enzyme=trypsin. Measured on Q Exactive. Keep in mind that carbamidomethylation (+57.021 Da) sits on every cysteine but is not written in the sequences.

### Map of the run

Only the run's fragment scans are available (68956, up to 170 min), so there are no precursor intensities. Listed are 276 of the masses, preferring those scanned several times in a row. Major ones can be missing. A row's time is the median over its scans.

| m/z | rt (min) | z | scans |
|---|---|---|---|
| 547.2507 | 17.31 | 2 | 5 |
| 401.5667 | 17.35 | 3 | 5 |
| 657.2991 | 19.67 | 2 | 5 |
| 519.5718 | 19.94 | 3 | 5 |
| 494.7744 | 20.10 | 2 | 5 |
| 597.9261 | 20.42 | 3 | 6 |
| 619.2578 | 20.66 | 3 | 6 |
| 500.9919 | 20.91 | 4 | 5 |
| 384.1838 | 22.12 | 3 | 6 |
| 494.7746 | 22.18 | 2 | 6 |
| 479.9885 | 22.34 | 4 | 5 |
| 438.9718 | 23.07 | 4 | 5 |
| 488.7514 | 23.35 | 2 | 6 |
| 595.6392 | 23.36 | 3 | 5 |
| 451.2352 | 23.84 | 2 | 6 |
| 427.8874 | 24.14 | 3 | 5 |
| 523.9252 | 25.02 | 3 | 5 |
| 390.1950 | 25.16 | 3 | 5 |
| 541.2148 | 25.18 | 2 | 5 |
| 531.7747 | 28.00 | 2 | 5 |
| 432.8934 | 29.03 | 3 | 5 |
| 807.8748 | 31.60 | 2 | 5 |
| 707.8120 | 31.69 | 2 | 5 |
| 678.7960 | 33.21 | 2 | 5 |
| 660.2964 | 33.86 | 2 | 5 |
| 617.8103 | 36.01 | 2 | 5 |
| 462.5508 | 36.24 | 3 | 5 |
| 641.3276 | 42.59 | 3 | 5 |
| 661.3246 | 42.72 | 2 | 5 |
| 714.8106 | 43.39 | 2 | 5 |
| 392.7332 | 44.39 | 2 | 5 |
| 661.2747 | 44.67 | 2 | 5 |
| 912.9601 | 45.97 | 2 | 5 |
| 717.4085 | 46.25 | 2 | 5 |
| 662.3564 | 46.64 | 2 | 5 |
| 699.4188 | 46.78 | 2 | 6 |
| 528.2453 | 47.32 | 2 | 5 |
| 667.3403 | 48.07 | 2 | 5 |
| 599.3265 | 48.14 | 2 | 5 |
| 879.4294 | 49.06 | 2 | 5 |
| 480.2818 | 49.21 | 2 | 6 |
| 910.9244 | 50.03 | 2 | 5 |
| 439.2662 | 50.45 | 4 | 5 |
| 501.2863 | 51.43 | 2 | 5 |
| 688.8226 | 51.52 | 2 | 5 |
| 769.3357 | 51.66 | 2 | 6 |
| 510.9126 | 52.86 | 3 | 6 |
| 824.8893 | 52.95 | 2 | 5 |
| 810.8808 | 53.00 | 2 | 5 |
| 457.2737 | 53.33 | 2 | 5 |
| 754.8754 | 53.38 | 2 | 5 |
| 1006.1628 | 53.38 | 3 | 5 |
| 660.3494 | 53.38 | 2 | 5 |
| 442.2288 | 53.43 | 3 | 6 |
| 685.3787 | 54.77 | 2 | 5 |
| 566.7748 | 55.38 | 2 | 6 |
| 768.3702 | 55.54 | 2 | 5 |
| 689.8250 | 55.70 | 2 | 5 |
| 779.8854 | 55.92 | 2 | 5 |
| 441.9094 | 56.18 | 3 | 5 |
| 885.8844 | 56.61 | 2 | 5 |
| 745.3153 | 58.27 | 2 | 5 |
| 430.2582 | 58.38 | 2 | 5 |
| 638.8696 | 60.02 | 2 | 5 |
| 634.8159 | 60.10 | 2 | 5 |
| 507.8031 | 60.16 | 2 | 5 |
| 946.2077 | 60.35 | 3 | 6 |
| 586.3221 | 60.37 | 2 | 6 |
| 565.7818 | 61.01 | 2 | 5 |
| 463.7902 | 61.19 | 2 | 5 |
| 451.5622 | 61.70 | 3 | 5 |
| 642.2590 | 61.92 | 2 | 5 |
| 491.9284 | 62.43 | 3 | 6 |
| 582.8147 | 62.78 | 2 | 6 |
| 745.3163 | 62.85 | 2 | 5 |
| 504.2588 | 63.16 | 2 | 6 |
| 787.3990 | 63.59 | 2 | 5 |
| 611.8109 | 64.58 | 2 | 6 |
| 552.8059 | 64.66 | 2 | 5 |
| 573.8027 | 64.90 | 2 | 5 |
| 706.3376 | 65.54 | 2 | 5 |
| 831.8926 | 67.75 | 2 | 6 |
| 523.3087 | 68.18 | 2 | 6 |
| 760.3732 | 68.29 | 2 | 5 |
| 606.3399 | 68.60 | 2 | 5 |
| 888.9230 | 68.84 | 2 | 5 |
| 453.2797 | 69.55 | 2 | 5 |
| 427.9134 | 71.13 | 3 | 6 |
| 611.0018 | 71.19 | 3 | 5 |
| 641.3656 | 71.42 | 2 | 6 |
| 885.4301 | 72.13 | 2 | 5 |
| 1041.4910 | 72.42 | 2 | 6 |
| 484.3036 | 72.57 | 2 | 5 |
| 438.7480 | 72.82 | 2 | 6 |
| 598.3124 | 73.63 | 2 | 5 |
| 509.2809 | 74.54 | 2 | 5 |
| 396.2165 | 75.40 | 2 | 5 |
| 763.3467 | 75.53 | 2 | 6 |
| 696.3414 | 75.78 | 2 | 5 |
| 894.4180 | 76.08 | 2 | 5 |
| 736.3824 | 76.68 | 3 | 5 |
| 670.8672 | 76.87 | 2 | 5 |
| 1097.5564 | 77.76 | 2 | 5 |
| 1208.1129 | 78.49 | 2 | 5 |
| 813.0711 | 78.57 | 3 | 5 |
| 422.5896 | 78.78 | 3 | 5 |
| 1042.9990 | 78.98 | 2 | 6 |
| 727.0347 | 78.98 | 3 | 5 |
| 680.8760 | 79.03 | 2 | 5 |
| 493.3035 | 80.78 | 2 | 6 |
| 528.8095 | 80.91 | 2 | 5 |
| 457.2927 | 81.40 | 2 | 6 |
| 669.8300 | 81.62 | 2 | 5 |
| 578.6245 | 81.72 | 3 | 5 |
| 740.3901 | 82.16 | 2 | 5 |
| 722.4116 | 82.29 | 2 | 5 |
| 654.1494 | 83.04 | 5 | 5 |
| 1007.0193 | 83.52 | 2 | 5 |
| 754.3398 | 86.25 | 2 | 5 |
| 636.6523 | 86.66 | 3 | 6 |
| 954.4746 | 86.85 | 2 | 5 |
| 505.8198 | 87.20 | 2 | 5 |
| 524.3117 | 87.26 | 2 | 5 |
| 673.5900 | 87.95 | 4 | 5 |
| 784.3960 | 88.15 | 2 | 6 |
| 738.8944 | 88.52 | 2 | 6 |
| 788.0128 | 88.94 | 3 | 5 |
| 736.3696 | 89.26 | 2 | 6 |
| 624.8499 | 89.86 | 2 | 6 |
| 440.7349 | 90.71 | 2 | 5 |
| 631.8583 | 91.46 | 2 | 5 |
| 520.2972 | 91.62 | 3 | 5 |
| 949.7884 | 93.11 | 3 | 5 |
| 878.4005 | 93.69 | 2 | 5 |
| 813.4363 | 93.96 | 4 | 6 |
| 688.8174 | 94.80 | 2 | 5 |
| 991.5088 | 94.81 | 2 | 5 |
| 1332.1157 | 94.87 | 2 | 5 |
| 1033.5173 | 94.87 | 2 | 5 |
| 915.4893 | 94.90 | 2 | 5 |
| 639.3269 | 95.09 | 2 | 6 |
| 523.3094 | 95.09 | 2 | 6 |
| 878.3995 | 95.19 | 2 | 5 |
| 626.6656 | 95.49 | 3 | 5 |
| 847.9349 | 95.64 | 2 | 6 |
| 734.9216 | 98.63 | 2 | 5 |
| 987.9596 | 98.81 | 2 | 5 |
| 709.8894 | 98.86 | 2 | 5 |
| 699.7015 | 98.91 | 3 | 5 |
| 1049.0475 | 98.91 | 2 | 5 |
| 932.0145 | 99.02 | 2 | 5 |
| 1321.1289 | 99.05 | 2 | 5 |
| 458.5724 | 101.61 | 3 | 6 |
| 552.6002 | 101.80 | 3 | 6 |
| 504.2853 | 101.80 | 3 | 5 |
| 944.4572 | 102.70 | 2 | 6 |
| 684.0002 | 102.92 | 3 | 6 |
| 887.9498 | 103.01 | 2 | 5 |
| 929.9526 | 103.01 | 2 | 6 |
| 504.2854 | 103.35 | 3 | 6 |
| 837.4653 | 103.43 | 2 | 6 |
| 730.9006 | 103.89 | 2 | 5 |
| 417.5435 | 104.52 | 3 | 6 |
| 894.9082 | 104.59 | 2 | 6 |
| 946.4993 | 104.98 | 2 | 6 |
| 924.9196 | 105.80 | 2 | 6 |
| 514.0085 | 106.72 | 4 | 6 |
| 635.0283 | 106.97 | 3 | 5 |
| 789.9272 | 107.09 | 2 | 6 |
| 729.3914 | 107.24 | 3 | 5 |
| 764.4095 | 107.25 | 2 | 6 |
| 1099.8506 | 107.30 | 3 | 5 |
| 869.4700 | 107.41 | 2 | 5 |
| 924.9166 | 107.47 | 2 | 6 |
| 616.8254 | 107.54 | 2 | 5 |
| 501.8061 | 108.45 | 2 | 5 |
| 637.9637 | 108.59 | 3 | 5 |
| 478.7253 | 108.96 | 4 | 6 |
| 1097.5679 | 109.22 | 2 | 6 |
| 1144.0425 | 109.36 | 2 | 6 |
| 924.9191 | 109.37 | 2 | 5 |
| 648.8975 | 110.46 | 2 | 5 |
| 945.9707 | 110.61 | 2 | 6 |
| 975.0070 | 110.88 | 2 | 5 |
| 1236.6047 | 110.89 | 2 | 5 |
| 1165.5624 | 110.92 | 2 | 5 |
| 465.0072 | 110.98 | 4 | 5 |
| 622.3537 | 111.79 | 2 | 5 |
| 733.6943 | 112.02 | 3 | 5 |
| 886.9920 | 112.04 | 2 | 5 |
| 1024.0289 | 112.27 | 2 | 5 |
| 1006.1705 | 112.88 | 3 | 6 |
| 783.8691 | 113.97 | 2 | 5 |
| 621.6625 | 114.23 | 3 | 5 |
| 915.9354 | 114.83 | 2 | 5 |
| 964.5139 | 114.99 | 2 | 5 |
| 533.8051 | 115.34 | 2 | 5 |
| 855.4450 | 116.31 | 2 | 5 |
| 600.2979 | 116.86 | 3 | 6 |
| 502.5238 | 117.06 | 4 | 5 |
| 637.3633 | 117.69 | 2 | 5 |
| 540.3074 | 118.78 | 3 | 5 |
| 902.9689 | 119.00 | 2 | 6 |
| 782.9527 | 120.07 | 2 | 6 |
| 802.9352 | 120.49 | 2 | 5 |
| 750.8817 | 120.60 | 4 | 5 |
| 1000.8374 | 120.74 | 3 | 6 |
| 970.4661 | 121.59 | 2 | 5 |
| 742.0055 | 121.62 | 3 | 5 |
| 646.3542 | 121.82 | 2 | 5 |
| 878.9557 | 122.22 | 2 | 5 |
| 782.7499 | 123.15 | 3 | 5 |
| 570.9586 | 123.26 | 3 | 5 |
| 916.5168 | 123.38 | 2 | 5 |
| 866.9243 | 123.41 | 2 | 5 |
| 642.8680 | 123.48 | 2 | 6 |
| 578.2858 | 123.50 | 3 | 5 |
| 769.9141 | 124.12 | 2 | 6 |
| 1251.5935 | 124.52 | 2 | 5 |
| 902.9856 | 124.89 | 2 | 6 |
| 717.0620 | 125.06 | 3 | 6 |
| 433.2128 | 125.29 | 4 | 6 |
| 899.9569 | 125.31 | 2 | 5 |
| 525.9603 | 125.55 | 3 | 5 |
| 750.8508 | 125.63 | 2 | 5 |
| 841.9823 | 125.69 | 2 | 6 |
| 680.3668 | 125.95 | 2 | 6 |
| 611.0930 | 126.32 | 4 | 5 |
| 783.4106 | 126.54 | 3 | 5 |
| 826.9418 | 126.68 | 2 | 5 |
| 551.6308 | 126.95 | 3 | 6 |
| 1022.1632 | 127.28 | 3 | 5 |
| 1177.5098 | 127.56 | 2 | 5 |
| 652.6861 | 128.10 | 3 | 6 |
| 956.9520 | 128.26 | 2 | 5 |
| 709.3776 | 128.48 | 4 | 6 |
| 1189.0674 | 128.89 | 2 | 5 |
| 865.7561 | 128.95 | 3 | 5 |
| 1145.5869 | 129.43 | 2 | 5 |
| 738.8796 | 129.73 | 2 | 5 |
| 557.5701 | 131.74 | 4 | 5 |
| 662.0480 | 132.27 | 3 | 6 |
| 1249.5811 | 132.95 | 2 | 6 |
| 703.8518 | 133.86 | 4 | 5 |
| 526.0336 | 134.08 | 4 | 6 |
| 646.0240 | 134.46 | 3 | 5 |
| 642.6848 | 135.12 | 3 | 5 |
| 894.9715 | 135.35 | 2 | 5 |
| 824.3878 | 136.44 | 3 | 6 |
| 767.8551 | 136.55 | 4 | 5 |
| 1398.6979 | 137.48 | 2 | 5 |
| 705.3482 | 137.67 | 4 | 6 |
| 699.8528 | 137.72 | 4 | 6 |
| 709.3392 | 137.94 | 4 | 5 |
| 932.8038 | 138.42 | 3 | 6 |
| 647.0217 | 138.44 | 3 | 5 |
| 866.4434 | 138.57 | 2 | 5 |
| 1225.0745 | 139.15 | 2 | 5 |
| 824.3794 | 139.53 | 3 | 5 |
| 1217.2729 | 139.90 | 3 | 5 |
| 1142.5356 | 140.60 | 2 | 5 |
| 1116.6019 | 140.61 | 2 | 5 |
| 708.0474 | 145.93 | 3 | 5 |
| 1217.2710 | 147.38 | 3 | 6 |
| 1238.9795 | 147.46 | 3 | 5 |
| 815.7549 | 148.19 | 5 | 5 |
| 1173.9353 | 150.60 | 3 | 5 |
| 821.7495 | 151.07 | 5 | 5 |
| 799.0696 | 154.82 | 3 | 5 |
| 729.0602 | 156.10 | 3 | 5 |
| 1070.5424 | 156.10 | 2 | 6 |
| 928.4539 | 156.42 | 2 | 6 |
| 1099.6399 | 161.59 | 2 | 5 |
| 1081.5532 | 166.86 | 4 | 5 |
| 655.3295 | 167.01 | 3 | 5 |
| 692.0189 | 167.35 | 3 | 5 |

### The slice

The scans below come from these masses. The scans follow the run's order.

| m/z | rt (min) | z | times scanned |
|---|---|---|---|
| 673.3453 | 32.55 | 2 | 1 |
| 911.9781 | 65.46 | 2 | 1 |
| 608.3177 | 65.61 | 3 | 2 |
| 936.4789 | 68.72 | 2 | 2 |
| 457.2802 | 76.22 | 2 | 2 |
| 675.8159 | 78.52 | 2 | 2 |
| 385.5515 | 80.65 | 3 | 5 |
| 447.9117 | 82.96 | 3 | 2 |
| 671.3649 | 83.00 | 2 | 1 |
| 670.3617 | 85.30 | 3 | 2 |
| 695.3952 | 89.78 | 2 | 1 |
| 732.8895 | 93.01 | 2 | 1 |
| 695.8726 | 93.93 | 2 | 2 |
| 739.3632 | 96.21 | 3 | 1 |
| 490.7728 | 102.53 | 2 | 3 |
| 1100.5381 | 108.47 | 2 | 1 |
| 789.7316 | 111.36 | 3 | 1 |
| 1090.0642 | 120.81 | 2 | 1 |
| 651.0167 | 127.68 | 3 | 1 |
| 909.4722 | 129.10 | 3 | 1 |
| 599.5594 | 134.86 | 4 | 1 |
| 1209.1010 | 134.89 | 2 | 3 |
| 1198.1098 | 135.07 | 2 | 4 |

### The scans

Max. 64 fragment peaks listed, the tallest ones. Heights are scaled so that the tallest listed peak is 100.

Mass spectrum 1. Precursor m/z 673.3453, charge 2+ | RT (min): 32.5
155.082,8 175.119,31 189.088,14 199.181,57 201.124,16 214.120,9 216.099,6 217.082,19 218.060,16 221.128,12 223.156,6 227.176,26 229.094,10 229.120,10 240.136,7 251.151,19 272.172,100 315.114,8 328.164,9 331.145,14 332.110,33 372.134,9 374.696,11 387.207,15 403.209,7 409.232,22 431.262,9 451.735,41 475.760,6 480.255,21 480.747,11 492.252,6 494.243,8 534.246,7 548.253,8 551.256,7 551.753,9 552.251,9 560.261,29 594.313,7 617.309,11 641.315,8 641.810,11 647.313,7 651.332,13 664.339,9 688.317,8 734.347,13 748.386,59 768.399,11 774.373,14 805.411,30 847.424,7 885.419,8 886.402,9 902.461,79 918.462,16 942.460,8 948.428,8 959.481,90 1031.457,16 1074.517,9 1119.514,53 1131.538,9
Matched peaks:
| m/z | ion |
|---|---|
| 175.119 | y1 |
| 272.172 | y2 |
| 409.232 | y3 |
| 594.313 | y5 |
| 651.332 | y6 |
| 748.386 | y7 |
| 374.696 | y7(2+) |
| 805.411 | y8 |
| 403.209 | y8(2+) |
| 902.461 | y9 |
| 451.735 | y9(2+) |
| 959.481 | y10 |
| 1119.514 | y11 |
| 560.261 | y11(2+) |
| 227.176 | b2 |
| 387.207 | b3 |
| 1074.517 | b11 |
| 942.460 | y10-17 |
| 551.753 | y11-17(2+) |
| 199.181 | a2 |
| 664.339 | precursor-18(2+) |
| 155.082 | int(GP) |
| 218.060 | int(CG) |
| 315.114 | int(CGP) |
| 331.145 | int(LCG) |
| 372.134 | int(CGPG) |
| 552.251 | y11-17(2+)+i |
What it could be: {"LLCGPGPGNAHPR": 0.99}

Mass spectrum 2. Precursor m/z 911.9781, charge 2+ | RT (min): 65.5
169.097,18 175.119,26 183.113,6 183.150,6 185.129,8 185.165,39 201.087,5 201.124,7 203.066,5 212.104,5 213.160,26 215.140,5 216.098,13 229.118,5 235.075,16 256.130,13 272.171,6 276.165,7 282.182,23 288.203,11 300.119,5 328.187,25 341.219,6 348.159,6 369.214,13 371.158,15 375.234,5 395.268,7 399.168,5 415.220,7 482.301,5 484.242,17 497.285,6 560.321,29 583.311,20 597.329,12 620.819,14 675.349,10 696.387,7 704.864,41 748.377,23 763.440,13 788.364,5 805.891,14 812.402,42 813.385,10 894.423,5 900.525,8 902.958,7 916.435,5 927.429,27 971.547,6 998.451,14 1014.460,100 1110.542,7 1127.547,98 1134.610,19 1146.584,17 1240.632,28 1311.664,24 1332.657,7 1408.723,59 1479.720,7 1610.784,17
Matched peaks:
| m/z | ion |
|---|---|
| 175.119 | y1 |
| 276.165 | y2 |
| 375.234 | y3 |
| 560.321 | y5 |
| 675.349 | y6 |
| 812.402 | y7 |
| 927.429 | y8 |
| 1014.460 | y9 |
| 1127.547 | y10 |
| 1240.632 | y11 |
| 620.819 | y11(2+) |
| 1311.664 | y12 |
| 1408.723 | y13 |
| 704.864 | y13(2+) |
| 748.377 | y14(2+) |
| 1610.784 | y15 |
| 805.891 | y15(2+) |
| 213.160 | b2 |
| 328.187 | b3 |
| 415.220 | b4 |
| 583.311 | b6 |
| 696.387 | b7 |
| 185.165 | a2 |
| 902.958 | precursor-18(2+) |
| 169.097 | int(PA) |
| 183.113 | int(IS-18) |
| 185.129 | int(AI) |
| 201.124 | int(IS) |
| 203.066 | int(DS) |
| 256.130 | int(SPA) |
| 282.182 | int(PAI) |
| 300.119 | int(DSP) |
| 369.214 | int(SPAI) |
| 371.158 | int(DSPA) |
| 395.268 | int(PAII) |
| 482.301 | int(PAIIS) |
| 597.329 | int(PAIISD) |
What it could be: {"LVDSPAIISDHDNAVTR": 0.99}

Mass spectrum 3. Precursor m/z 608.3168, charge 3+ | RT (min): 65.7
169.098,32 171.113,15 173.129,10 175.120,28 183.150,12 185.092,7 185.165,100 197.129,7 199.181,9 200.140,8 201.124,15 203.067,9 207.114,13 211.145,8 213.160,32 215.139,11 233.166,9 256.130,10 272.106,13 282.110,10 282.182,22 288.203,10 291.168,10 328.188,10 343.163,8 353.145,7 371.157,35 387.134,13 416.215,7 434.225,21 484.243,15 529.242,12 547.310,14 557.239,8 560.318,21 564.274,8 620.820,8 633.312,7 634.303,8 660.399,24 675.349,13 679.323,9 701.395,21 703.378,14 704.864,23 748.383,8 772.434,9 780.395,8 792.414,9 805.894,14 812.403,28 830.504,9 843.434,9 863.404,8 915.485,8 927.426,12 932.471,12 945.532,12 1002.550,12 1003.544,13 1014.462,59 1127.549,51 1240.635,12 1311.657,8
Same neutral mass as scan 2, in a different charge state and at about the same time. Recurring here: scan 2's y9, y10, y11, y11(2+), y12, y13(2+), y14(2+) and y15(2+).
Matched peaks:
| m/z | ion |
|---|---|
| 175.120 | y1 |
| 560.318 | y5 |
| 675.349 | y6 |
| 812.403 | y7 |
| 927.426 | y8 |
| 1014.462 | y9 |
| 1127.549 | y10 |
| 564.274 | y10(2+) |
| 1240.635 | y11 |
| 620.820 | y11(2+) |
| 1311.657 | y12 |
| 704.864 | y13(2+) |
| 748.383 | y14(2+) |
| 805.894 | y15(2+) |
| 213.160 | b2 |
| 328.188 | b3 |
| 185.165 | a2 |
| 169.098 | int(PA) |
| 171.113 | int(AV) |
| 173.129 | int(IS-28) |
| 185.092 | int(SP) |
| 201.124 | int(IS) |
| 203.067 | int(DS) |
| 256.130 | int(SPA) |
| 282.182 | int(PAI) |
| 371.157 | int(DSPA) |
What it could be: {"LVDSPAIISDHDNAVTR": 0.99}

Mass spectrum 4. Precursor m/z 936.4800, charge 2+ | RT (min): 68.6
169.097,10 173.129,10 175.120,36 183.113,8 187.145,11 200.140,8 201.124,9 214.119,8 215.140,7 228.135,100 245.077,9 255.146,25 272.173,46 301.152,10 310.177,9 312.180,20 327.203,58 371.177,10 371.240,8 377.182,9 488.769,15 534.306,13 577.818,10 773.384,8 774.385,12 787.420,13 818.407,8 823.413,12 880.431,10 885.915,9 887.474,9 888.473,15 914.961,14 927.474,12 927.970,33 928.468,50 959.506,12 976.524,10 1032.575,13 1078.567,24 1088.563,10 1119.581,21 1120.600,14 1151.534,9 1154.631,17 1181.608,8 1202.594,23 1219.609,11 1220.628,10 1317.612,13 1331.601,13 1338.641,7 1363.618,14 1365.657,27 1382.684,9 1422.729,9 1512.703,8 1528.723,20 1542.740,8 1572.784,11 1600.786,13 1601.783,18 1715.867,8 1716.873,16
Matched peaks:
| m/z | ion |
|---|---|
| 175.120 | y1 |
| 272.173 | y2 |
| 371.240 | y3 |
| 534.306 | y4 |
| 976.524 | y9 |
| 488.769 | y9(2+) |
| 1219.609 | y11 |
| 1382.684 | y12 |
| 773.384 | y13(2+) |
| 228.135 | b2 |
| 327.203 | b3 |
| 1338.641 | b12 |
| 1600.786 | b14 |
| 255.146 | y2-17 |
| 787.420 | y7-17 |
| 887.474 | y8-18 |
| 888.473 | y8-17 |
| 959.506 | y9-17 |
| 1088.563 | y10-17 |
| 1202.594 | y11-17 |
| 1365.657 | y12-17 |
| 1528.723 | y13-17 |
| 310.177 | b3-17 |
| 200.140 | a2 |
| 1572.784 | a14 |
| 927.474 | precursor-18(2+) |
| 927.970 | precursor-17(2+) |
| 214.119 | int(NV) |
| 377.182 | int(NVY) |
| 928.468 | precursor-17(2+)+i |
| 1601.783 | b14+i |
What it could be: {"INVYYNEATGGRYVPR": 0.99}

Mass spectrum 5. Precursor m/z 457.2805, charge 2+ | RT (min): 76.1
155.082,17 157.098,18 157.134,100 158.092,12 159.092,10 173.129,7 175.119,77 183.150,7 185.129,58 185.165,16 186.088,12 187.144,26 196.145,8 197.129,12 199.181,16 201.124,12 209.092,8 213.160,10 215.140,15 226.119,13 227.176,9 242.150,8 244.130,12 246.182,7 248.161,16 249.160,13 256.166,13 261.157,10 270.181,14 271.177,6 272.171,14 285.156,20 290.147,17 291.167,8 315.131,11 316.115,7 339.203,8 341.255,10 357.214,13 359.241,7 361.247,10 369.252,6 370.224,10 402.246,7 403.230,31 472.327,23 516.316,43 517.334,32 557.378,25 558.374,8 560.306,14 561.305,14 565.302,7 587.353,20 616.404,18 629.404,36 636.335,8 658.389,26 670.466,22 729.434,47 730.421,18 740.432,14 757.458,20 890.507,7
Matched peaks:
| m/z | ion |
|---|---|
| 175.119 | y1 |
| 290.147 | y2 |
| 403.230 | y3 |
| 516.316 | y4 |
| 587.353 | y5 |
| 658.389 | y6 |
| 729.434 | y7 |
| 185.129 | b2 |
| 256.166 | b3 |
| 158.092 | y1-17 |
| 157.134 | a2 |
| 369.252 | int(AALL) |
What it could be: {"ALAAALLDR": 0.98}

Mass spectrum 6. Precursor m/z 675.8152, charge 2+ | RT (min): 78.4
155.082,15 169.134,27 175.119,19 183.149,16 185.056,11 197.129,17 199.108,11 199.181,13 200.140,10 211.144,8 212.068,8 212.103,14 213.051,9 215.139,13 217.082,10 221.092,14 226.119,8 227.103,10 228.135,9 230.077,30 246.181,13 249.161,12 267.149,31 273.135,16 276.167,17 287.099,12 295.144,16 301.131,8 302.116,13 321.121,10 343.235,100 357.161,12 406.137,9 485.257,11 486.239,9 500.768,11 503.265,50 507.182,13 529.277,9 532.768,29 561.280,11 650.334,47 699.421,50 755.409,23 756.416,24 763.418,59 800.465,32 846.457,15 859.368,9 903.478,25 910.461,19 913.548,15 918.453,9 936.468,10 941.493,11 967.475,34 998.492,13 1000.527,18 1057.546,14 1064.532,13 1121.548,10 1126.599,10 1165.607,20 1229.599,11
Matched peaks:
| m/z | ion |
|---|---|
| 246.181 | y2 |
| 343.235 | y3 |
| 503.265 | y4 |
| 650.334 | y5 |
| 763.418 | y6 |
| 910.461 | y7 |
| 967.475 | y8 |
| 1064.532 | y9 |
| 532.768 | y9(2+) |
| 1121.548 | y10 |
| 561.280 | y10(2+) |
| 230.077 | b2 |
| 287.099 | b3 |
| 485.257 | y4-18 |
| 486.239 | y4-17 |
| 846.457 | y7-64 |
| 903.478 | y8-64 |
| 1000.527 | y9-64 |
| 500.768 | y9-64(2+) |
| 1057.546 | y10-64 |
| 529.277 | y10-64(2+) |
| 212.068 | b2-18 |
| 213.051 | b2-17 |
| 212.103 | int(GPG) |
| 302.116 | int(PGM(+15.99)) |
| 357.161 | int(CPV) |
What it could be: {"DNGPGM(+15.99)LFCPVK": 0.99}

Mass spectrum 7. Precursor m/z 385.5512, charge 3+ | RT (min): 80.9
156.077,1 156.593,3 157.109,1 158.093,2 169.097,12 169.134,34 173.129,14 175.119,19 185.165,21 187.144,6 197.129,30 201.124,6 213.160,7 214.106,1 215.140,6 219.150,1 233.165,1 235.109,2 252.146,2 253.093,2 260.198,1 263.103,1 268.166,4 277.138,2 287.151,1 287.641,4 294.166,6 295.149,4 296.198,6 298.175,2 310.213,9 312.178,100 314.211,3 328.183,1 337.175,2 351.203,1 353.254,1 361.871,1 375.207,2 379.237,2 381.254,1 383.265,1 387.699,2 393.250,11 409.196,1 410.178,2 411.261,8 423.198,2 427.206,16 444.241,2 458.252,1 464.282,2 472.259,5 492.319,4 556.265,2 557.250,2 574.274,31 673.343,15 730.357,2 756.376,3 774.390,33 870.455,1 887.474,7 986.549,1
Matched peaks:
| m/z | ion |
|---|---|
| 175.119 | y1 |
| 312.178 | y2 |
| 156.593 | y2(2+) |
| 427.206 | y3 |
| 214.106 | y3(2+) |
| 574.274 | y4 |
| 287.641 | y4(2+) |
| 673.343 | y5 |
| 337.175 | y5(2+) |
| 774.390 | y6 |
| 387.699 | y6(2+) |
| 887.474 | y7 |
| 444.241 | y7(2+) |
| 986.549 | y8 |
| 361.871 | y9(3+) |
| 169.097 | b2 |
| 268.166 | b3 |
| 381.254 | b4 |
| 157.109 | y1-18 |
| 158.093 | y1-17 |
| 294.166 | y2-18 |
| 295.149 | y2-17 |
| 409.196 | y3-18 |
| 410.178 | y3-17 |
| 556.265 | y4-18 |
| 557.250 | y4-17 |
| 756.376 | y6-18 |
| 870.455 | y7-17 |
| 353.254 | a4 |
| 169.134 | int(PV-28) |
| 173.129 | int(TV-28) |
| 185.165 | int(VI-28) |
| 187.144 | int(IT-28) |
| 197.129 | int(PV) |
| 201.124 | int(TV) |
| 213.160 | int(VI) |
| 215.140 | int(IT) |
| 235.109 | int(FD-28) |
| 253.093 | int(DH) |
| 263.103 | int(FD) |
| 296.198 | int(VIT-18) |
| 310.213 | int(PVI) |
| 314.211 | int(VIT) |
| 411.261 | int(PVIT) |
What it could be: {"APVITVFDHR": 0.99}

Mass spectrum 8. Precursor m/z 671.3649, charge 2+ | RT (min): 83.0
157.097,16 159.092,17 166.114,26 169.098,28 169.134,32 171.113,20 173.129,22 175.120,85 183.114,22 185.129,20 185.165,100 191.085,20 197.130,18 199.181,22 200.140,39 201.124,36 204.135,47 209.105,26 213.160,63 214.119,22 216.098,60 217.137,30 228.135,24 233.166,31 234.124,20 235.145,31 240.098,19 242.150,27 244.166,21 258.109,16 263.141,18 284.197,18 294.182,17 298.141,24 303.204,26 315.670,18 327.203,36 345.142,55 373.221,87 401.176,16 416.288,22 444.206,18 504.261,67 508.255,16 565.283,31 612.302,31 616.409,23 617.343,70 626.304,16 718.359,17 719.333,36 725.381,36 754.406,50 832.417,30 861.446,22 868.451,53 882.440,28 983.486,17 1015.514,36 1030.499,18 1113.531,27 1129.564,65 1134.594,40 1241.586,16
Matched peaks:
| m/z | ion |
|---|---|
| 175.120 | y1 |
| 373.221 | y3 |
| 504.261 | y4 |
| 617.343 | y5 |
| 754.406 | y6 |
| 868.451 | y7 |
| 1015.514 | y8 |
| 1129.564 | y9 |
| 565.283 | y9(2+) |
| 213.160 | b2 |
| 327.203 | b3 |
| 725.381 | b6 |
| 185.165 | a2 |
What it could be: {"LVNFNHLMPTR": 0.99}

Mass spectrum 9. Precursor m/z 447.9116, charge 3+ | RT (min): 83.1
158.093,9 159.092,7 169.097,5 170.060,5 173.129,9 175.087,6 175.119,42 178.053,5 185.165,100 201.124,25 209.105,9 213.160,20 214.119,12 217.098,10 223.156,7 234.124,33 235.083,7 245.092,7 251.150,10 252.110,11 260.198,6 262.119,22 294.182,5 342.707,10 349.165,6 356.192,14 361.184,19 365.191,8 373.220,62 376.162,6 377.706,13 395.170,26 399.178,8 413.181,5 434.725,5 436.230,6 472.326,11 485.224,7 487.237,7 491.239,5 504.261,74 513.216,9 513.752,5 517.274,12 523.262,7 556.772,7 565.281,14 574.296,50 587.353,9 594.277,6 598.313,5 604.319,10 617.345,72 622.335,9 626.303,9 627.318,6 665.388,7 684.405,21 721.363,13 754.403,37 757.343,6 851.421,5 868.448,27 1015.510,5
The same neutral mass as scan 8, at another charge and at about the same time. The peaks in common include scan 8's y1, y3, y4, y5, y6, y7, y8 and y9(2+).
Matched peaks:
| m/z | ion |
|---|---|
| 175.119 | y1 |
| 373.220 | y3 |
| 504.261 | y4 |
| 617.345 | y5 |
| 754.403 | y6 |
| 377.706 | y6(2+) |
| 868.448 | y7 |
| 434.725 | y7(2+) |
| 1015.510 | y8 |
| 565.281 | y9(2+) |
| 213.160 | b2 |
| 158.093 | y1-17 |
| 356.192 | y3-17 |
| 487.237 | y4-17 |
| 851.421 | y7-17 |
| 556.772 | y9-17(2+) |
| 185.165 | a2 |
| 214.119 | int(VN) |
| 223.156 | int(HL-28) |
| 234.124 | int(NF-28) |
| 251.150 | int(HL) |
| 252.110 | int(NH) |
| 262.119 | int(NF) |
| 365.191 | int(NHL) |
| 376.162 | int(NFN) |
| 399.178 | int(FNH) |
What it could be: {"LVNFNHLMPTR": 0.99}

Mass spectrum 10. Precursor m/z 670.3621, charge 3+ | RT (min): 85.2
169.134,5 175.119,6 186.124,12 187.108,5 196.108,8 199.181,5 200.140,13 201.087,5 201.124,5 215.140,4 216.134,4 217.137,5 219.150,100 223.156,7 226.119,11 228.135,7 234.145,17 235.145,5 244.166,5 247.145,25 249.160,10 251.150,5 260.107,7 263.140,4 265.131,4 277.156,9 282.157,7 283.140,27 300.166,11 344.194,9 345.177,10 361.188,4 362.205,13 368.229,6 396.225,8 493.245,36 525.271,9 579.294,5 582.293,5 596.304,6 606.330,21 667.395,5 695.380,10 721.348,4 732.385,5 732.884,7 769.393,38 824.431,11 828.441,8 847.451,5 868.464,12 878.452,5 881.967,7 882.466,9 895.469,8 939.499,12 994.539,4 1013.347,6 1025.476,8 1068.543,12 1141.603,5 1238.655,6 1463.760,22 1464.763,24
Matched peaks:
| m/z | ion |
|---|---|
| 234.145 | y2 |
| 362.205 | y3 |
| 493.245 | y4 |
| 606.330 | y5 |
| 769.393 | y6 |
| 868.464 | y7 |
| 939.499 | y8 |
| 1068.543 | y9 |
| 1238.655 | y11 |
| 1463.760 | y13 |
| 732.385 | y13(2+) |
| 881.967 | y16(2+) |
| 247.145 | b2 |
| 361.188 | b3 |
| 828.441 | b8 |
| 1141.603 | b11 |
| 824.431 | b15(2+) |
| 216.134 | y2-18 |
| 344.194 | y3-18 |
| 345.177 | y3-17 |
| 219.150 | a2 |
| 186.124 | int(GK) |
| 201.087 | int(EA) |
| 226.119 | int(PQ) |
| 235.145 | int(VY-28) |
| 249.160 | int(YI-28) |
| 260.107 | int(MQ) |
| 263.140 | int(VY) |
| 277.156 | int(YI) |
| 283.140 | int(PQG) |
| 300.166 | int(NGK) |
| 396.225 | int(PQGI) |
| 525.271 | int(PQGIE) |
| 596.304 | int(PQGIEA) |
| 732.884 | y13(2+)+i |
| 882.466 | y16(2+)+i |
| 1464.763 | y13+i |
What it could be: {"FVNGKPQGIEAVYIMQSK": 0.99}

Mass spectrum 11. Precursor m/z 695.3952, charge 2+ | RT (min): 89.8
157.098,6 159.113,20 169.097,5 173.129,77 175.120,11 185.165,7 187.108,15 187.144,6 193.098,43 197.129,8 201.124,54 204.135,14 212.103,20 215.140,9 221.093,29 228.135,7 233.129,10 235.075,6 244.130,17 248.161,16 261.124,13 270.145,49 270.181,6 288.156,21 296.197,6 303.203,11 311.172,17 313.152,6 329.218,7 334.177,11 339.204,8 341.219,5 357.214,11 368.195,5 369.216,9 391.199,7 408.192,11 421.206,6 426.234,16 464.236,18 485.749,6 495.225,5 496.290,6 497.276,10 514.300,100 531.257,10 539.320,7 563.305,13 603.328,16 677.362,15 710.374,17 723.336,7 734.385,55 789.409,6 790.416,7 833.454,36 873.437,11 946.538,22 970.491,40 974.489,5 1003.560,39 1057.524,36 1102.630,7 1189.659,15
Matched peaks:
| m/z | ion |
|---|---|
| 204.135 | y2 |
| 303.203 | y3 |
| 514.300 | y5 |
| 677.362 | y6 |
| 734.385 | y7 |
| 833.454 | y8 |
| 946.538 | y9 |
| 1003.560 | y10 |
| 1102.630 | y11 |
| 1189.659 | y12 |
| 201.124 | b2 |
| 288.156 | b3 |
| 187.108 | y2-17 |
| 497.276 | y5-17 |
| 270.145 | b3-18 |
| 369.216 | b4-18 |
| 426.234 | b5-18 |
| 539.320 | b6-18 |
| 173.129 | a2 |
| 157.098 | int(VG) |
| 193.098 | int(GY-28) |
| 212.103 | int(PN) |
| 221.093 | int(GY) |
| 233.129 | int(YP-28) |
| 244.130 | int(SVG) |
| 261.124 | int(YP) |
| 270.181 | int(VGI) |
| 311.172 | int(PNV) |
| 357.214 | int(ISVG) |
| 368.195 | int(PNVG) |
What it could be: {"SISVGIVGYPNVGK": 0.99}

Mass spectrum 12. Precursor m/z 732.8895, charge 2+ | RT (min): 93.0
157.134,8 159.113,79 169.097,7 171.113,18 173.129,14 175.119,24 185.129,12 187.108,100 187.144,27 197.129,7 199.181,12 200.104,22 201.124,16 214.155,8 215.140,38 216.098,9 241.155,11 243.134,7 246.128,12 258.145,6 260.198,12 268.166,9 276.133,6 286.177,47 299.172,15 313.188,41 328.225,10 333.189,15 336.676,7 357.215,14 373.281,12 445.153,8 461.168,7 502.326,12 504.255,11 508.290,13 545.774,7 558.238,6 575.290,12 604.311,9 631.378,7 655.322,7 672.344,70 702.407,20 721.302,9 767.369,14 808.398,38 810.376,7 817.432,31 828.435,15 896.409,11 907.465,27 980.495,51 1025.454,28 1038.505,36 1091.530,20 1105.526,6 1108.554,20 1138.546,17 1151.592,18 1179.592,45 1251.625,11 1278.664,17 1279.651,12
Matched peaks:
| m/z | ion |
|---|---|
| 260.198 | y2 |
| 373.281 | y3 |
| 502.326 | y4 |
| 702.407 | y6 |
| 817.432 | y7 |
| 980.495 | y8 |
| 1108.554 | y9 |
| 1179.592 | y10 |
| 1278.664 | y11 |
| 187.108 | b2 |
| 286.177 | b3 |
| 357.215 | b4 |
| 1091.530 | y9-17 |
| 545.774 | y9-18(2+) |
| 169.097 | b2-18 |
| 268.166 | b3-18 |
| 159.113 | a2 |
| 171.113 | int(VA) |
| 200.104 | int(AQ) |
| 215.140 | int(EL-28) |
| 243.134 | int(EL) |
| 299.172 | int(VAQ) |
What it could be: {"SVVAQYDAEELLK": 0.99}

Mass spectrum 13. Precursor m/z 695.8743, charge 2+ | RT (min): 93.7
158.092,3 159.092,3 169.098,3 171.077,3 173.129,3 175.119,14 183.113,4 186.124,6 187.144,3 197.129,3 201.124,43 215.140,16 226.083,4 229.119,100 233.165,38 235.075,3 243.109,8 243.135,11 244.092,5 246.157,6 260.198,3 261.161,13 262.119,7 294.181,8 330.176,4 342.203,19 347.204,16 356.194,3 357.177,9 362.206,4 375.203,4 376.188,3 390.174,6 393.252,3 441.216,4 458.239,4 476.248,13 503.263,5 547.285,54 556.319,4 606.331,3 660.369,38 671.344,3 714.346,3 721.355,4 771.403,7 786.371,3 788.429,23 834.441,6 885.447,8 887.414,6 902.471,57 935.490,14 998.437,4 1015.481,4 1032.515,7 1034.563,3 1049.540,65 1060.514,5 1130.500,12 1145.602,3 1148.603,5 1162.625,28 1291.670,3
Matched peaks: -
What it could be: no confident match

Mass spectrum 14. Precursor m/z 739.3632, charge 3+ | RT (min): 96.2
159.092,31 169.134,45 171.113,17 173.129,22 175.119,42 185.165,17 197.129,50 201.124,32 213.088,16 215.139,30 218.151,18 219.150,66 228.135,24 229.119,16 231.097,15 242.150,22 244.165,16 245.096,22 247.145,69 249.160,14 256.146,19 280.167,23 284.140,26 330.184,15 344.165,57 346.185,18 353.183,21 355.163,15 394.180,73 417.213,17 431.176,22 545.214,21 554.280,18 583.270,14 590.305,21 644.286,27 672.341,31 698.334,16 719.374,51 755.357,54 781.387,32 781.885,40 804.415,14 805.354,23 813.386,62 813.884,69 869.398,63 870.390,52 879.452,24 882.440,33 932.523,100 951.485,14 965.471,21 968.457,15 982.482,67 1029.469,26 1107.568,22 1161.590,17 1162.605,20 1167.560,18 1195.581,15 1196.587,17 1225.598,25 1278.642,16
Matched peaks:
| m/z | ion |
|---|---|
| 218.151 | y2 |
| 247.145 | y4(2+) |
| 719.374 | y6 |
| 882.440 | y7 |
| 1029.469 | y8 |
| 1225.598 | y10 |
| 201.124 | y2-17 |
| 965.471 | y8-64 |
| 353.183 | b3-18 |
| 583.270 | b5-18 |
| 215.139 | a2 |
What it could be: {"ELQETVQYPVM(+15.99)YPEQFAK": 0.90}

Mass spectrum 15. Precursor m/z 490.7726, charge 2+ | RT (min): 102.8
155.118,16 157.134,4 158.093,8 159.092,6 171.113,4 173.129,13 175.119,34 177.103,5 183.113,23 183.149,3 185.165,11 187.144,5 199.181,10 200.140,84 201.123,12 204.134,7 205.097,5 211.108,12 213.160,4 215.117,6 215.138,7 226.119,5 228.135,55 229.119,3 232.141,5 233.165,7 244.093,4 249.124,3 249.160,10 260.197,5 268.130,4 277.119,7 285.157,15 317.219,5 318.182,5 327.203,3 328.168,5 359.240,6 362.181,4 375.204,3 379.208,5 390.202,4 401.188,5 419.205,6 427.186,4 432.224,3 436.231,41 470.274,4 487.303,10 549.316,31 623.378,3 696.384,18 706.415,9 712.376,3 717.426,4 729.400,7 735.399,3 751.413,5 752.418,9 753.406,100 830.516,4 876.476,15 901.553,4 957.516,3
Matched peaks:
| m/z | ion |
|---|---|
| 175.119 | y1 |
| 232.141 | y2 |
| 379.208 | y3 |
| 436.231 | y4 |
| 549.316 | y5 |
| 696.384 | y6 |
| 753.406 | y7 |
| 228.135 | b2 |
| 285.157 | b3 |
| 432.224 | b4 |
| 158.093 | y1-17 |
| 215.117 | y2-17 |
| 362.181 | y3-17 |
| 419.205 | y4-17 |
| 211.108 | b2-17 |
| 268.130 | b3-17 |
| 200.140 | a2 |
| 171.113 | int(LG) |
| 177.103 | int(GF-28) |
| 205.097 | int(GF) |
| 318.182 | int(LGF) |
| 375.204 | int(GFIG) |
What it could be: {"NLGFIGFGR": 0.99}

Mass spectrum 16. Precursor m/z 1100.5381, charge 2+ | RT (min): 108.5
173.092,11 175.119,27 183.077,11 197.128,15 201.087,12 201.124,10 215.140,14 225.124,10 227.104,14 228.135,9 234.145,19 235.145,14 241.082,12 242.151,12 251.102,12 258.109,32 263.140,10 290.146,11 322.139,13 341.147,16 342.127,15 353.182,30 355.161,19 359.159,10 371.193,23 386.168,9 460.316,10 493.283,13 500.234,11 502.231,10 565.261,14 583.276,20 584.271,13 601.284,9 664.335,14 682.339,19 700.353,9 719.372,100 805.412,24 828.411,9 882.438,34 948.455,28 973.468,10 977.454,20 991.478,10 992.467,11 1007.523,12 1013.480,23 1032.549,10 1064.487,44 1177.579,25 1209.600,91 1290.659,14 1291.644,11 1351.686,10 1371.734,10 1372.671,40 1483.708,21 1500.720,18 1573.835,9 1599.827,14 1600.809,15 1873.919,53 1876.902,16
Relative to scan 14, the neutral mass is about 16.01 Da lighter. Shared peaks include scan 14's y6 and y7. Moved by the same mass: scan 14's y8 to 1013.480, y10 to 1209.600.
Matched peaks:
| m/z | ion |
|---|---|
| 493.283 | y4 |
| 719.372 | y6 |
| 882.438 | y7 |
| 1013.480 | y8 |
| 1209.600 | y10 |
| 1372.671 | y11 |
| 1500.720 | y12 |
| 371.193 | b3 |
| 500.234 | b4 |
| 601.284 | b5 |
| 700.353 | b6 |
| 828.411 | b7 |
| 991.478 | b8 |
| 201.124 | y2-17 |
| 1483.708 | y12-17 |
| 225.124 | b2-18 |
| 353.182 | b3-18 |
| 583.276 | b5-18 |
| 682.339 | b6-18 |
| 973.468 | b8-18 |
| 215.140 | a2 |
| 197.128 | int(PV) |
| 227.104 | int(PE) |
| 228.135 | int(VQ) |
| 242.151 | int(LQ) |
| 258.109 | int(QE) |
| 341.147 | int(QET-18) |
| 355.161 | int(PEQ) |
| 359.159 | int(QET) |
| 502.231 | int(PEQF) |
What it could be: {"ELQETVQYPVMYPEQFAK": 0.99}

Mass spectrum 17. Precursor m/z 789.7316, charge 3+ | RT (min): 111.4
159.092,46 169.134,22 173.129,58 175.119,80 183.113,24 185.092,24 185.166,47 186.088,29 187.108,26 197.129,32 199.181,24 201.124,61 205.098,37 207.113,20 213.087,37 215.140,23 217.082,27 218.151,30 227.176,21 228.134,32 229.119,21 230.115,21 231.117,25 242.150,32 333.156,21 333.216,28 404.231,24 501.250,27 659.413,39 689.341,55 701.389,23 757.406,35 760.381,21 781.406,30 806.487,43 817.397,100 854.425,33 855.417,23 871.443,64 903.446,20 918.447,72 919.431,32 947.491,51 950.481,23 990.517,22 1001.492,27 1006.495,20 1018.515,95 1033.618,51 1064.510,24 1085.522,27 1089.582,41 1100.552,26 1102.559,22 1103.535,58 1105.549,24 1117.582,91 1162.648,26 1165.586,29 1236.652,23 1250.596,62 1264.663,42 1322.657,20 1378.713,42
Matched peaks:
| m/z | ion |
|---|---|
| 218.151 | y2 |
| 404.231 | y3 |
| 689.341 | y6 |
| 760.381 | y7 |
| 817.397 | y8 |
| 918.447 | y9 |
| 1103.535 | y11 |
| 1250.596 | y12 |
| 242.150 | b2 |
| 757.406 | b6 |
| 871.443 | b7 |
| 1018.515 | b8 |
| 1117.582 | b9 |
| 1264.663 | b10 |
| 201.124 | y2-17 |
| 501.250 | y4-17 |
| 1085.522 | y11-18 |
| 854.425 | b7-17 |
| 1001.492 | b8-17 |
| 1100.552 | b9-17 |
| 990.517 | a8 |
| 1089.582 | a9 |
| 1236.652 | a10 |
| 185.092 | int(PD-28) |
| 186.088 | int(GQ) |
| 205.098 | int(FG) |
| 213.087 | int(PD) |
| 230.115 | int(QT) |
| 333.156 | int(FGQ) |
| 159.092 | immonium W |
What it could be: {"QIFRPDNFVFGQTGAGNNWAK": 0.85, "QLFRPDNFVFGQTGAGNNWAK": 0.15}
Mass alone cannot separate the I and L versions.

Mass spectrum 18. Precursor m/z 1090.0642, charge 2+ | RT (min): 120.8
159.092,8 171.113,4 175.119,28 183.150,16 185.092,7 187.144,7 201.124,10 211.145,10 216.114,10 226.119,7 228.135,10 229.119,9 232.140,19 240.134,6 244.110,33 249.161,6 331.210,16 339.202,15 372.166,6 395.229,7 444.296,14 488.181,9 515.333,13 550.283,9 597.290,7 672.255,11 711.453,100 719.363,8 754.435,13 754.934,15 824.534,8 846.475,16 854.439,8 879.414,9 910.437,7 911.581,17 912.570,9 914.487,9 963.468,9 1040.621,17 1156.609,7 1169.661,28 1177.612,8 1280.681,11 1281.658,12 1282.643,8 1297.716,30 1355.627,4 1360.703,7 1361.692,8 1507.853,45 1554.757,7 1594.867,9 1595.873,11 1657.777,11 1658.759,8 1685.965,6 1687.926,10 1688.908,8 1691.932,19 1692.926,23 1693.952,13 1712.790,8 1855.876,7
Matched peaks:
| m/z | ion |
|---|---|
| 175.119 | y1 |
| 232.140 | y2 |
| 331.210 | y3 |
| 444.296 | y4 |
| 515.333 | y5 |
| 711.453 | y7 |
| 824.534 | y8 |
| 911.581 | y9 |
| 1040.621 | y10 |
| 1169.661 | y11 |
| 1297.716 | y12 |
| 1507.853 | y14 |
| 754.435 | y14(2+) |
| 1594.867 | y15 |
| 1691.932 | y16 |
| 846.475 | y16(2+) |
| 244.110 | b2 |
| 488.181 | b4 |
| 672.255 | b6 |
| 1280.681 | y12-17 |
| 216.114 | a2 |
| 171.113 | int(VA) |
| 183.150 | int(PI-28) |
| 185.092 | int(PS) |
| 201.124 | int(SI) |
| 211.145 | int(PI) |
| 339.202 | int(PIQ) |
| 395.229 | int(PSPI) |
| 597.290 | int(PIQEE) |
| 159.092 | immonium W |
| 754.934 | y14(2+)+i |
| 1595.873 | y15+i |
| 1692.926 | y16+i |
What it could be: {"GWEN(+0.98)PSPIQEESIPVALVGR": 0.95}

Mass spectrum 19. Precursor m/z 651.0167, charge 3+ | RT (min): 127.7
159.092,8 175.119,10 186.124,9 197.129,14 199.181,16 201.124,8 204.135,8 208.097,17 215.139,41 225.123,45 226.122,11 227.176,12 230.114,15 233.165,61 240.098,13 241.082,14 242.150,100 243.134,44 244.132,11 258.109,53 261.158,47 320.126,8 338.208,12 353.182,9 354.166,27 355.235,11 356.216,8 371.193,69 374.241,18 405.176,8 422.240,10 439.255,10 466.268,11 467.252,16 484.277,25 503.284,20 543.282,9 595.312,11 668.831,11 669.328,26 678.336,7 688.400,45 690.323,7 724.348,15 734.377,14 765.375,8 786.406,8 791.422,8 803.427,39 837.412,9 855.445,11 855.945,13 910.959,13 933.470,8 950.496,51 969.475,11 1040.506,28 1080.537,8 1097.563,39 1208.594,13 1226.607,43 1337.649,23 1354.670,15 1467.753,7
Matched peaks:
| m/z | ion |
|---|---|
| 261.158 | y2 |
| 374.241 | y3 |
| 503.284 | y4 |
| 688.400 | y6 |
| 803.427 | y7 |
| 950.496 | y8 |
| 1097.563 | y9 |
| 1226.607 | y10 |
| 1354.670 | y11 |
| 1467.753 | y12 |
| 734.377 | y12(2+) |
| 855.445 | y14(2+) |
| 242.150 | b2 |
| 371.193 | b3 |
| 484.277 | b4 |
| 244.132 | y2-17 |
| 786.406 | y7-17 |
| 933.470 | y8-17 |
| 1080.537 | y9-17 |
| 1208.594 | y10-18 |
| 1337.649 | y11-17 |
| 668.831 | y11-18(2+) |
| 669.328 | y11-17(2+) |
| 910.959 | y15-17(2+) |
| 225.123 | b2-17 |
| 353.182 | b3-18 |
| 354.166 | b3-17 |
| 466.268 | b4-18 |
| 467.252 | b4-17 |
| 186.124 | int(GK) |
| 199.181 | int(LL-28) |
| 215.139 | int(EL-28) |
| 227.176 | int(LL) |
| 230.114 | int(QE-28) |
| 240.098 | int(QE-18) |
| 243.134 | int(EL) |
| 258.109 | int(QE) |
| 320.126 | int(FDG) |
| 338.208 | int(ELL-18) |
| 355.235 | int(LLQ) |
| 356.216 | int(ELL) |
| 405.176 | int(QEF) |
| 855.945 | y14(2+)+i |
What it could be: {"IQELLQEFFDGKELNK": 0.99}

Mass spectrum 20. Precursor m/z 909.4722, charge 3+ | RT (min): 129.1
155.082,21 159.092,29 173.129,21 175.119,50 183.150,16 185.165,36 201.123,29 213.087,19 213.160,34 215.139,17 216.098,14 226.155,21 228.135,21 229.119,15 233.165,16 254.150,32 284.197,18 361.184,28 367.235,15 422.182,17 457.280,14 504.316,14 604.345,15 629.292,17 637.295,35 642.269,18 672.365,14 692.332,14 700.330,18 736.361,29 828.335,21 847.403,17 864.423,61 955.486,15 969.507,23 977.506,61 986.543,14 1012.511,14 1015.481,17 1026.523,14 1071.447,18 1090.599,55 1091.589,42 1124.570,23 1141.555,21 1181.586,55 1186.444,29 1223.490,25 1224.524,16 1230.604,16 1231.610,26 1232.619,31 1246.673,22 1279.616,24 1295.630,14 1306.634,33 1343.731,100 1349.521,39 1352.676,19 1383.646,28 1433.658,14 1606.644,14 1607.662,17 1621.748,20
Matched peaks:
| m/z | ion |
|---|---|
| 175.119 | y1 |
| 361.184 | y3 |
| 637.295 | y5 |
| 736.361 | y6 |
| 864.423 | y7 |
| 977.506 | y8 |
| 1090.599 | y9 |
| 1246.673 | y11 |
| 1343.731 | y12 |
| 672.365 | y12(2+) |
| 457.280 | b4 |
| 604.345 | b5 |
| 955.486 | b8 |
| 1026.523 | b9 |
| 1141.555 | b10 |
| 1383.646 | b12 |
| 692.332 | b12(2+) |
| 847.403 | y7-17 |
| 254.150 | int(PGV) |
| 367.235 | int(PGVL) |
What it could be: {"KTQVFSTYADNQPGVLIQVFEGER": 0.99}

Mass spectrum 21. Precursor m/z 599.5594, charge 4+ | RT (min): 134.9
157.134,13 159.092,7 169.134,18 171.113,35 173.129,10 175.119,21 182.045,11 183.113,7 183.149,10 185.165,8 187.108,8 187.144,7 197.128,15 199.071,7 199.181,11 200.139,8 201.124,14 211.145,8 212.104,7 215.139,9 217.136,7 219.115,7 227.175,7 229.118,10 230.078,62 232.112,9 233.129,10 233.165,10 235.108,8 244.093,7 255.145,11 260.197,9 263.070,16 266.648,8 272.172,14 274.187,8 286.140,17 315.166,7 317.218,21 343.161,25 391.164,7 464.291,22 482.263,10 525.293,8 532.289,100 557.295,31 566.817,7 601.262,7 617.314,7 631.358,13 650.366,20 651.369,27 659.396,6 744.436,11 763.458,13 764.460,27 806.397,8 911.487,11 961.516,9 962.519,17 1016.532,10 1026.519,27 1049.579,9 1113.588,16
Matched peaks:
| m/z | ion |
|---|---|
| 175.119 | y1 |
| 272.172 | y2 |
| 532.289 | y4 |
| 266.648 | y4(2+) |
| 631.358 | y5 |
| 744.436 | y6 |
| 391.164 | b4 |
| 255.145 | y2-17 |
| 601.262 | b6-17 |
| 235.108 | a2 |
| 244.093 | int(DGA) |
What it could be: {"FDGALNVDVTEFQTNLVPYPR": 0.90}

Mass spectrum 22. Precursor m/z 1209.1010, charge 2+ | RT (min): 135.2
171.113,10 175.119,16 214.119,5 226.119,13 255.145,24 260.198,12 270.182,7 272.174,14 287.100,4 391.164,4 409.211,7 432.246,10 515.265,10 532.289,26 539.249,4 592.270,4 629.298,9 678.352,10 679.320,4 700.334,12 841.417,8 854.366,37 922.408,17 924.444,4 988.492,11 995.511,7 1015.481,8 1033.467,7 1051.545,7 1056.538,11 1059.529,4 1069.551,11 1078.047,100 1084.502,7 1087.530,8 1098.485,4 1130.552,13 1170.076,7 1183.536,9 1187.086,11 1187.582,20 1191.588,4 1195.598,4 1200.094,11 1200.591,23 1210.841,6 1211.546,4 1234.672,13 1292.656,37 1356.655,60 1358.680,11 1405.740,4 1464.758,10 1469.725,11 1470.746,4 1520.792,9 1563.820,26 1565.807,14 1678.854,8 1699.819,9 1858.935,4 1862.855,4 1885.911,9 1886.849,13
Matched peaks:
| m/z | ion |
|---|---|
| 175.119 | y1 |
| 272.174 | y2 |
| 532.289 | y4 |
| 1234.672 | y10 |
| 1464.758 | y12 |
| 1563.820 | y13 |
| 1078.047 | y19(2+) |
| 391.164 | b4 |
| 854.366 | b8 |
| 1183.536 | b11 |
| 1885.911 | b17 |
| 255.145 | y2-17 |
| 515.265 | y4-17 |
| 1069.551 | y19-17(2+) |
| 700.334 | b7-17 |
| 1200.094 | precursor-18(2+) |
| 1200.591 | precursor-17(2+) |
| 214.119 | int(NV) |
What it could be: {"FDGALNVDVTEFQTNLVPYPR and a sodium ion in place of a proton (+21.982 Da), position not fixed by the fragments": 0.40}

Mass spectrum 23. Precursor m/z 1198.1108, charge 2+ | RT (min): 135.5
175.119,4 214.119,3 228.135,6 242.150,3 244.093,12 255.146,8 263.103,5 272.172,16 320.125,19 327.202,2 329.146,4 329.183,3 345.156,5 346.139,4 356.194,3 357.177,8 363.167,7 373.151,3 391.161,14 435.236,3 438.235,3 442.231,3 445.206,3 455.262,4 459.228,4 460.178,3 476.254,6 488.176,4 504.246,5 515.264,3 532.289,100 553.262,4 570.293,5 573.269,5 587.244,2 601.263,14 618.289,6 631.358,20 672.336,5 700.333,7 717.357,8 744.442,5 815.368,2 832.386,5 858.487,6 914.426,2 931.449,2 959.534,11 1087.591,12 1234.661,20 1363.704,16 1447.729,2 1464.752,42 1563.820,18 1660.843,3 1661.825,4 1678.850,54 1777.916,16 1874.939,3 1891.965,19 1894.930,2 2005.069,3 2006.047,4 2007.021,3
Same neutral mass as scan 21, in a different charge state. Shared peaks include scan 21's b4, y1, y2, y4, y5 and y6.
Matched peaks:
| m/z | ion |
|---|---|
| 175.119 | y1 |
| 272.172 | y2 |
| 435.236 | y3 |
| 532.289 | y4 |
| 631.358 | y5 |
| 744.442 | y6 |
| 858.487 | y7 |
| 959.534 | y8 |
| 1087.591 | y9 |
| 1234.661 | y10 |
| 1363.704 | y11 |
| 1464.752 | y12 |
| 1563.820 | y13 |
| 1678.850 | y14 |
| 1777.916 | y15 |
| 1891.965 | y16 |
| 263.103 | b2 |
| 320.125 | b3 |
| 391.161 | b4 |
| 504.246 | b5 |
| 618.289 | b6 |
| 717.357 | b7 |
| 832.386 | b8 |
| 931.449 | b9 |
| 255.146 | y2-17 |
| 515.264 | y4-17 |
| 1447.729 | y12-17 |
| 1660.843 | y14-18 |
| 1661.825 | y14-17 |
| 1874.939 | y16-17 |
| 373.151 | b4-18 |
| 601.263 | b6-17 |
| 700.333 | b7-17 |
| 914.426 | b9-17 |
| 363.167 | a4 |
| 476.254 | a5 |
| 214.119 | int(NV) |
| 228.135 | int(LN) |
| 242.150 | int(GAL) |
| 244.093 | int(DGA) |
| 327.202 | int(LNV) |
| 329.146 | int(NVD) |
| 329.183 | int(TNL) |
| 356.194 | int(GALN) |
| 357.177 | int(DGAL) |
| 442.231 | int(LNVD) |
What it could be: {"FDGALNVDVTEFQTNLVPYPR": 0.99}

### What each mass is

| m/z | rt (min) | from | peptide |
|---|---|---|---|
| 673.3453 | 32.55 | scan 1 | LLCGPGPGNAHPR |
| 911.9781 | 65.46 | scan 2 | LVDSPAIISDHDNAVTR |
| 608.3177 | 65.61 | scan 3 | LVDSPAIISDHDNAVTR |
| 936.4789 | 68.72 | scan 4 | INVYYNEATGGRYVPR |
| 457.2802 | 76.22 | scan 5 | ALAAALLDR |
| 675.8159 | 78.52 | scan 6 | DNGPGM(+15.99)LFCPVK |
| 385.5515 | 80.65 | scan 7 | APVITVFDHR |
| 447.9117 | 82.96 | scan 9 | LVNFNHLMPTR |
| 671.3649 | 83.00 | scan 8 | LVNFNHLMPTR |
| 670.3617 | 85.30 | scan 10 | FVNGKPQGIEAVYIMQSK |
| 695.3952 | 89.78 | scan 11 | SISVGIVGYPNVGK |
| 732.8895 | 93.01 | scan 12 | SVVAQYDAEELLK |
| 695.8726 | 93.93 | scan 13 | unknown |
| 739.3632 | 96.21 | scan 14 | ELQETVQYPVM(+15.99)YPEQFAK |
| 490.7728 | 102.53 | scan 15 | NLGFIGFGR |
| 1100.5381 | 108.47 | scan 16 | ELQETVQYPVMYPEQFAK |
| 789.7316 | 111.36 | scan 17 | QIFRPDNFVFGQTGAGNNWAK |
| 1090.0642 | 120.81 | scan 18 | GWEN(+0.98)PSPIQEESIPVALVGR |
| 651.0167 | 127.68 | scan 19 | IQELLQEFFDGKELNK |
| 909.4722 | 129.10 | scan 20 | KTQVFSTYADNQPGVLIQVFEGER |
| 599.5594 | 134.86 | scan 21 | FDGALNVDVTEFQTNLVPYPR |
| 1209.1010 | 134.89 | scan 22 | FDGALNVDVTEFQTNLVPYPR + a sodium ion in place of a proton (+21.982 Da) (site open) (only a guess) |
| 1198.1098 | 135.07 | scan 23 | FDGALNVDVTEFQTNLVPYPR |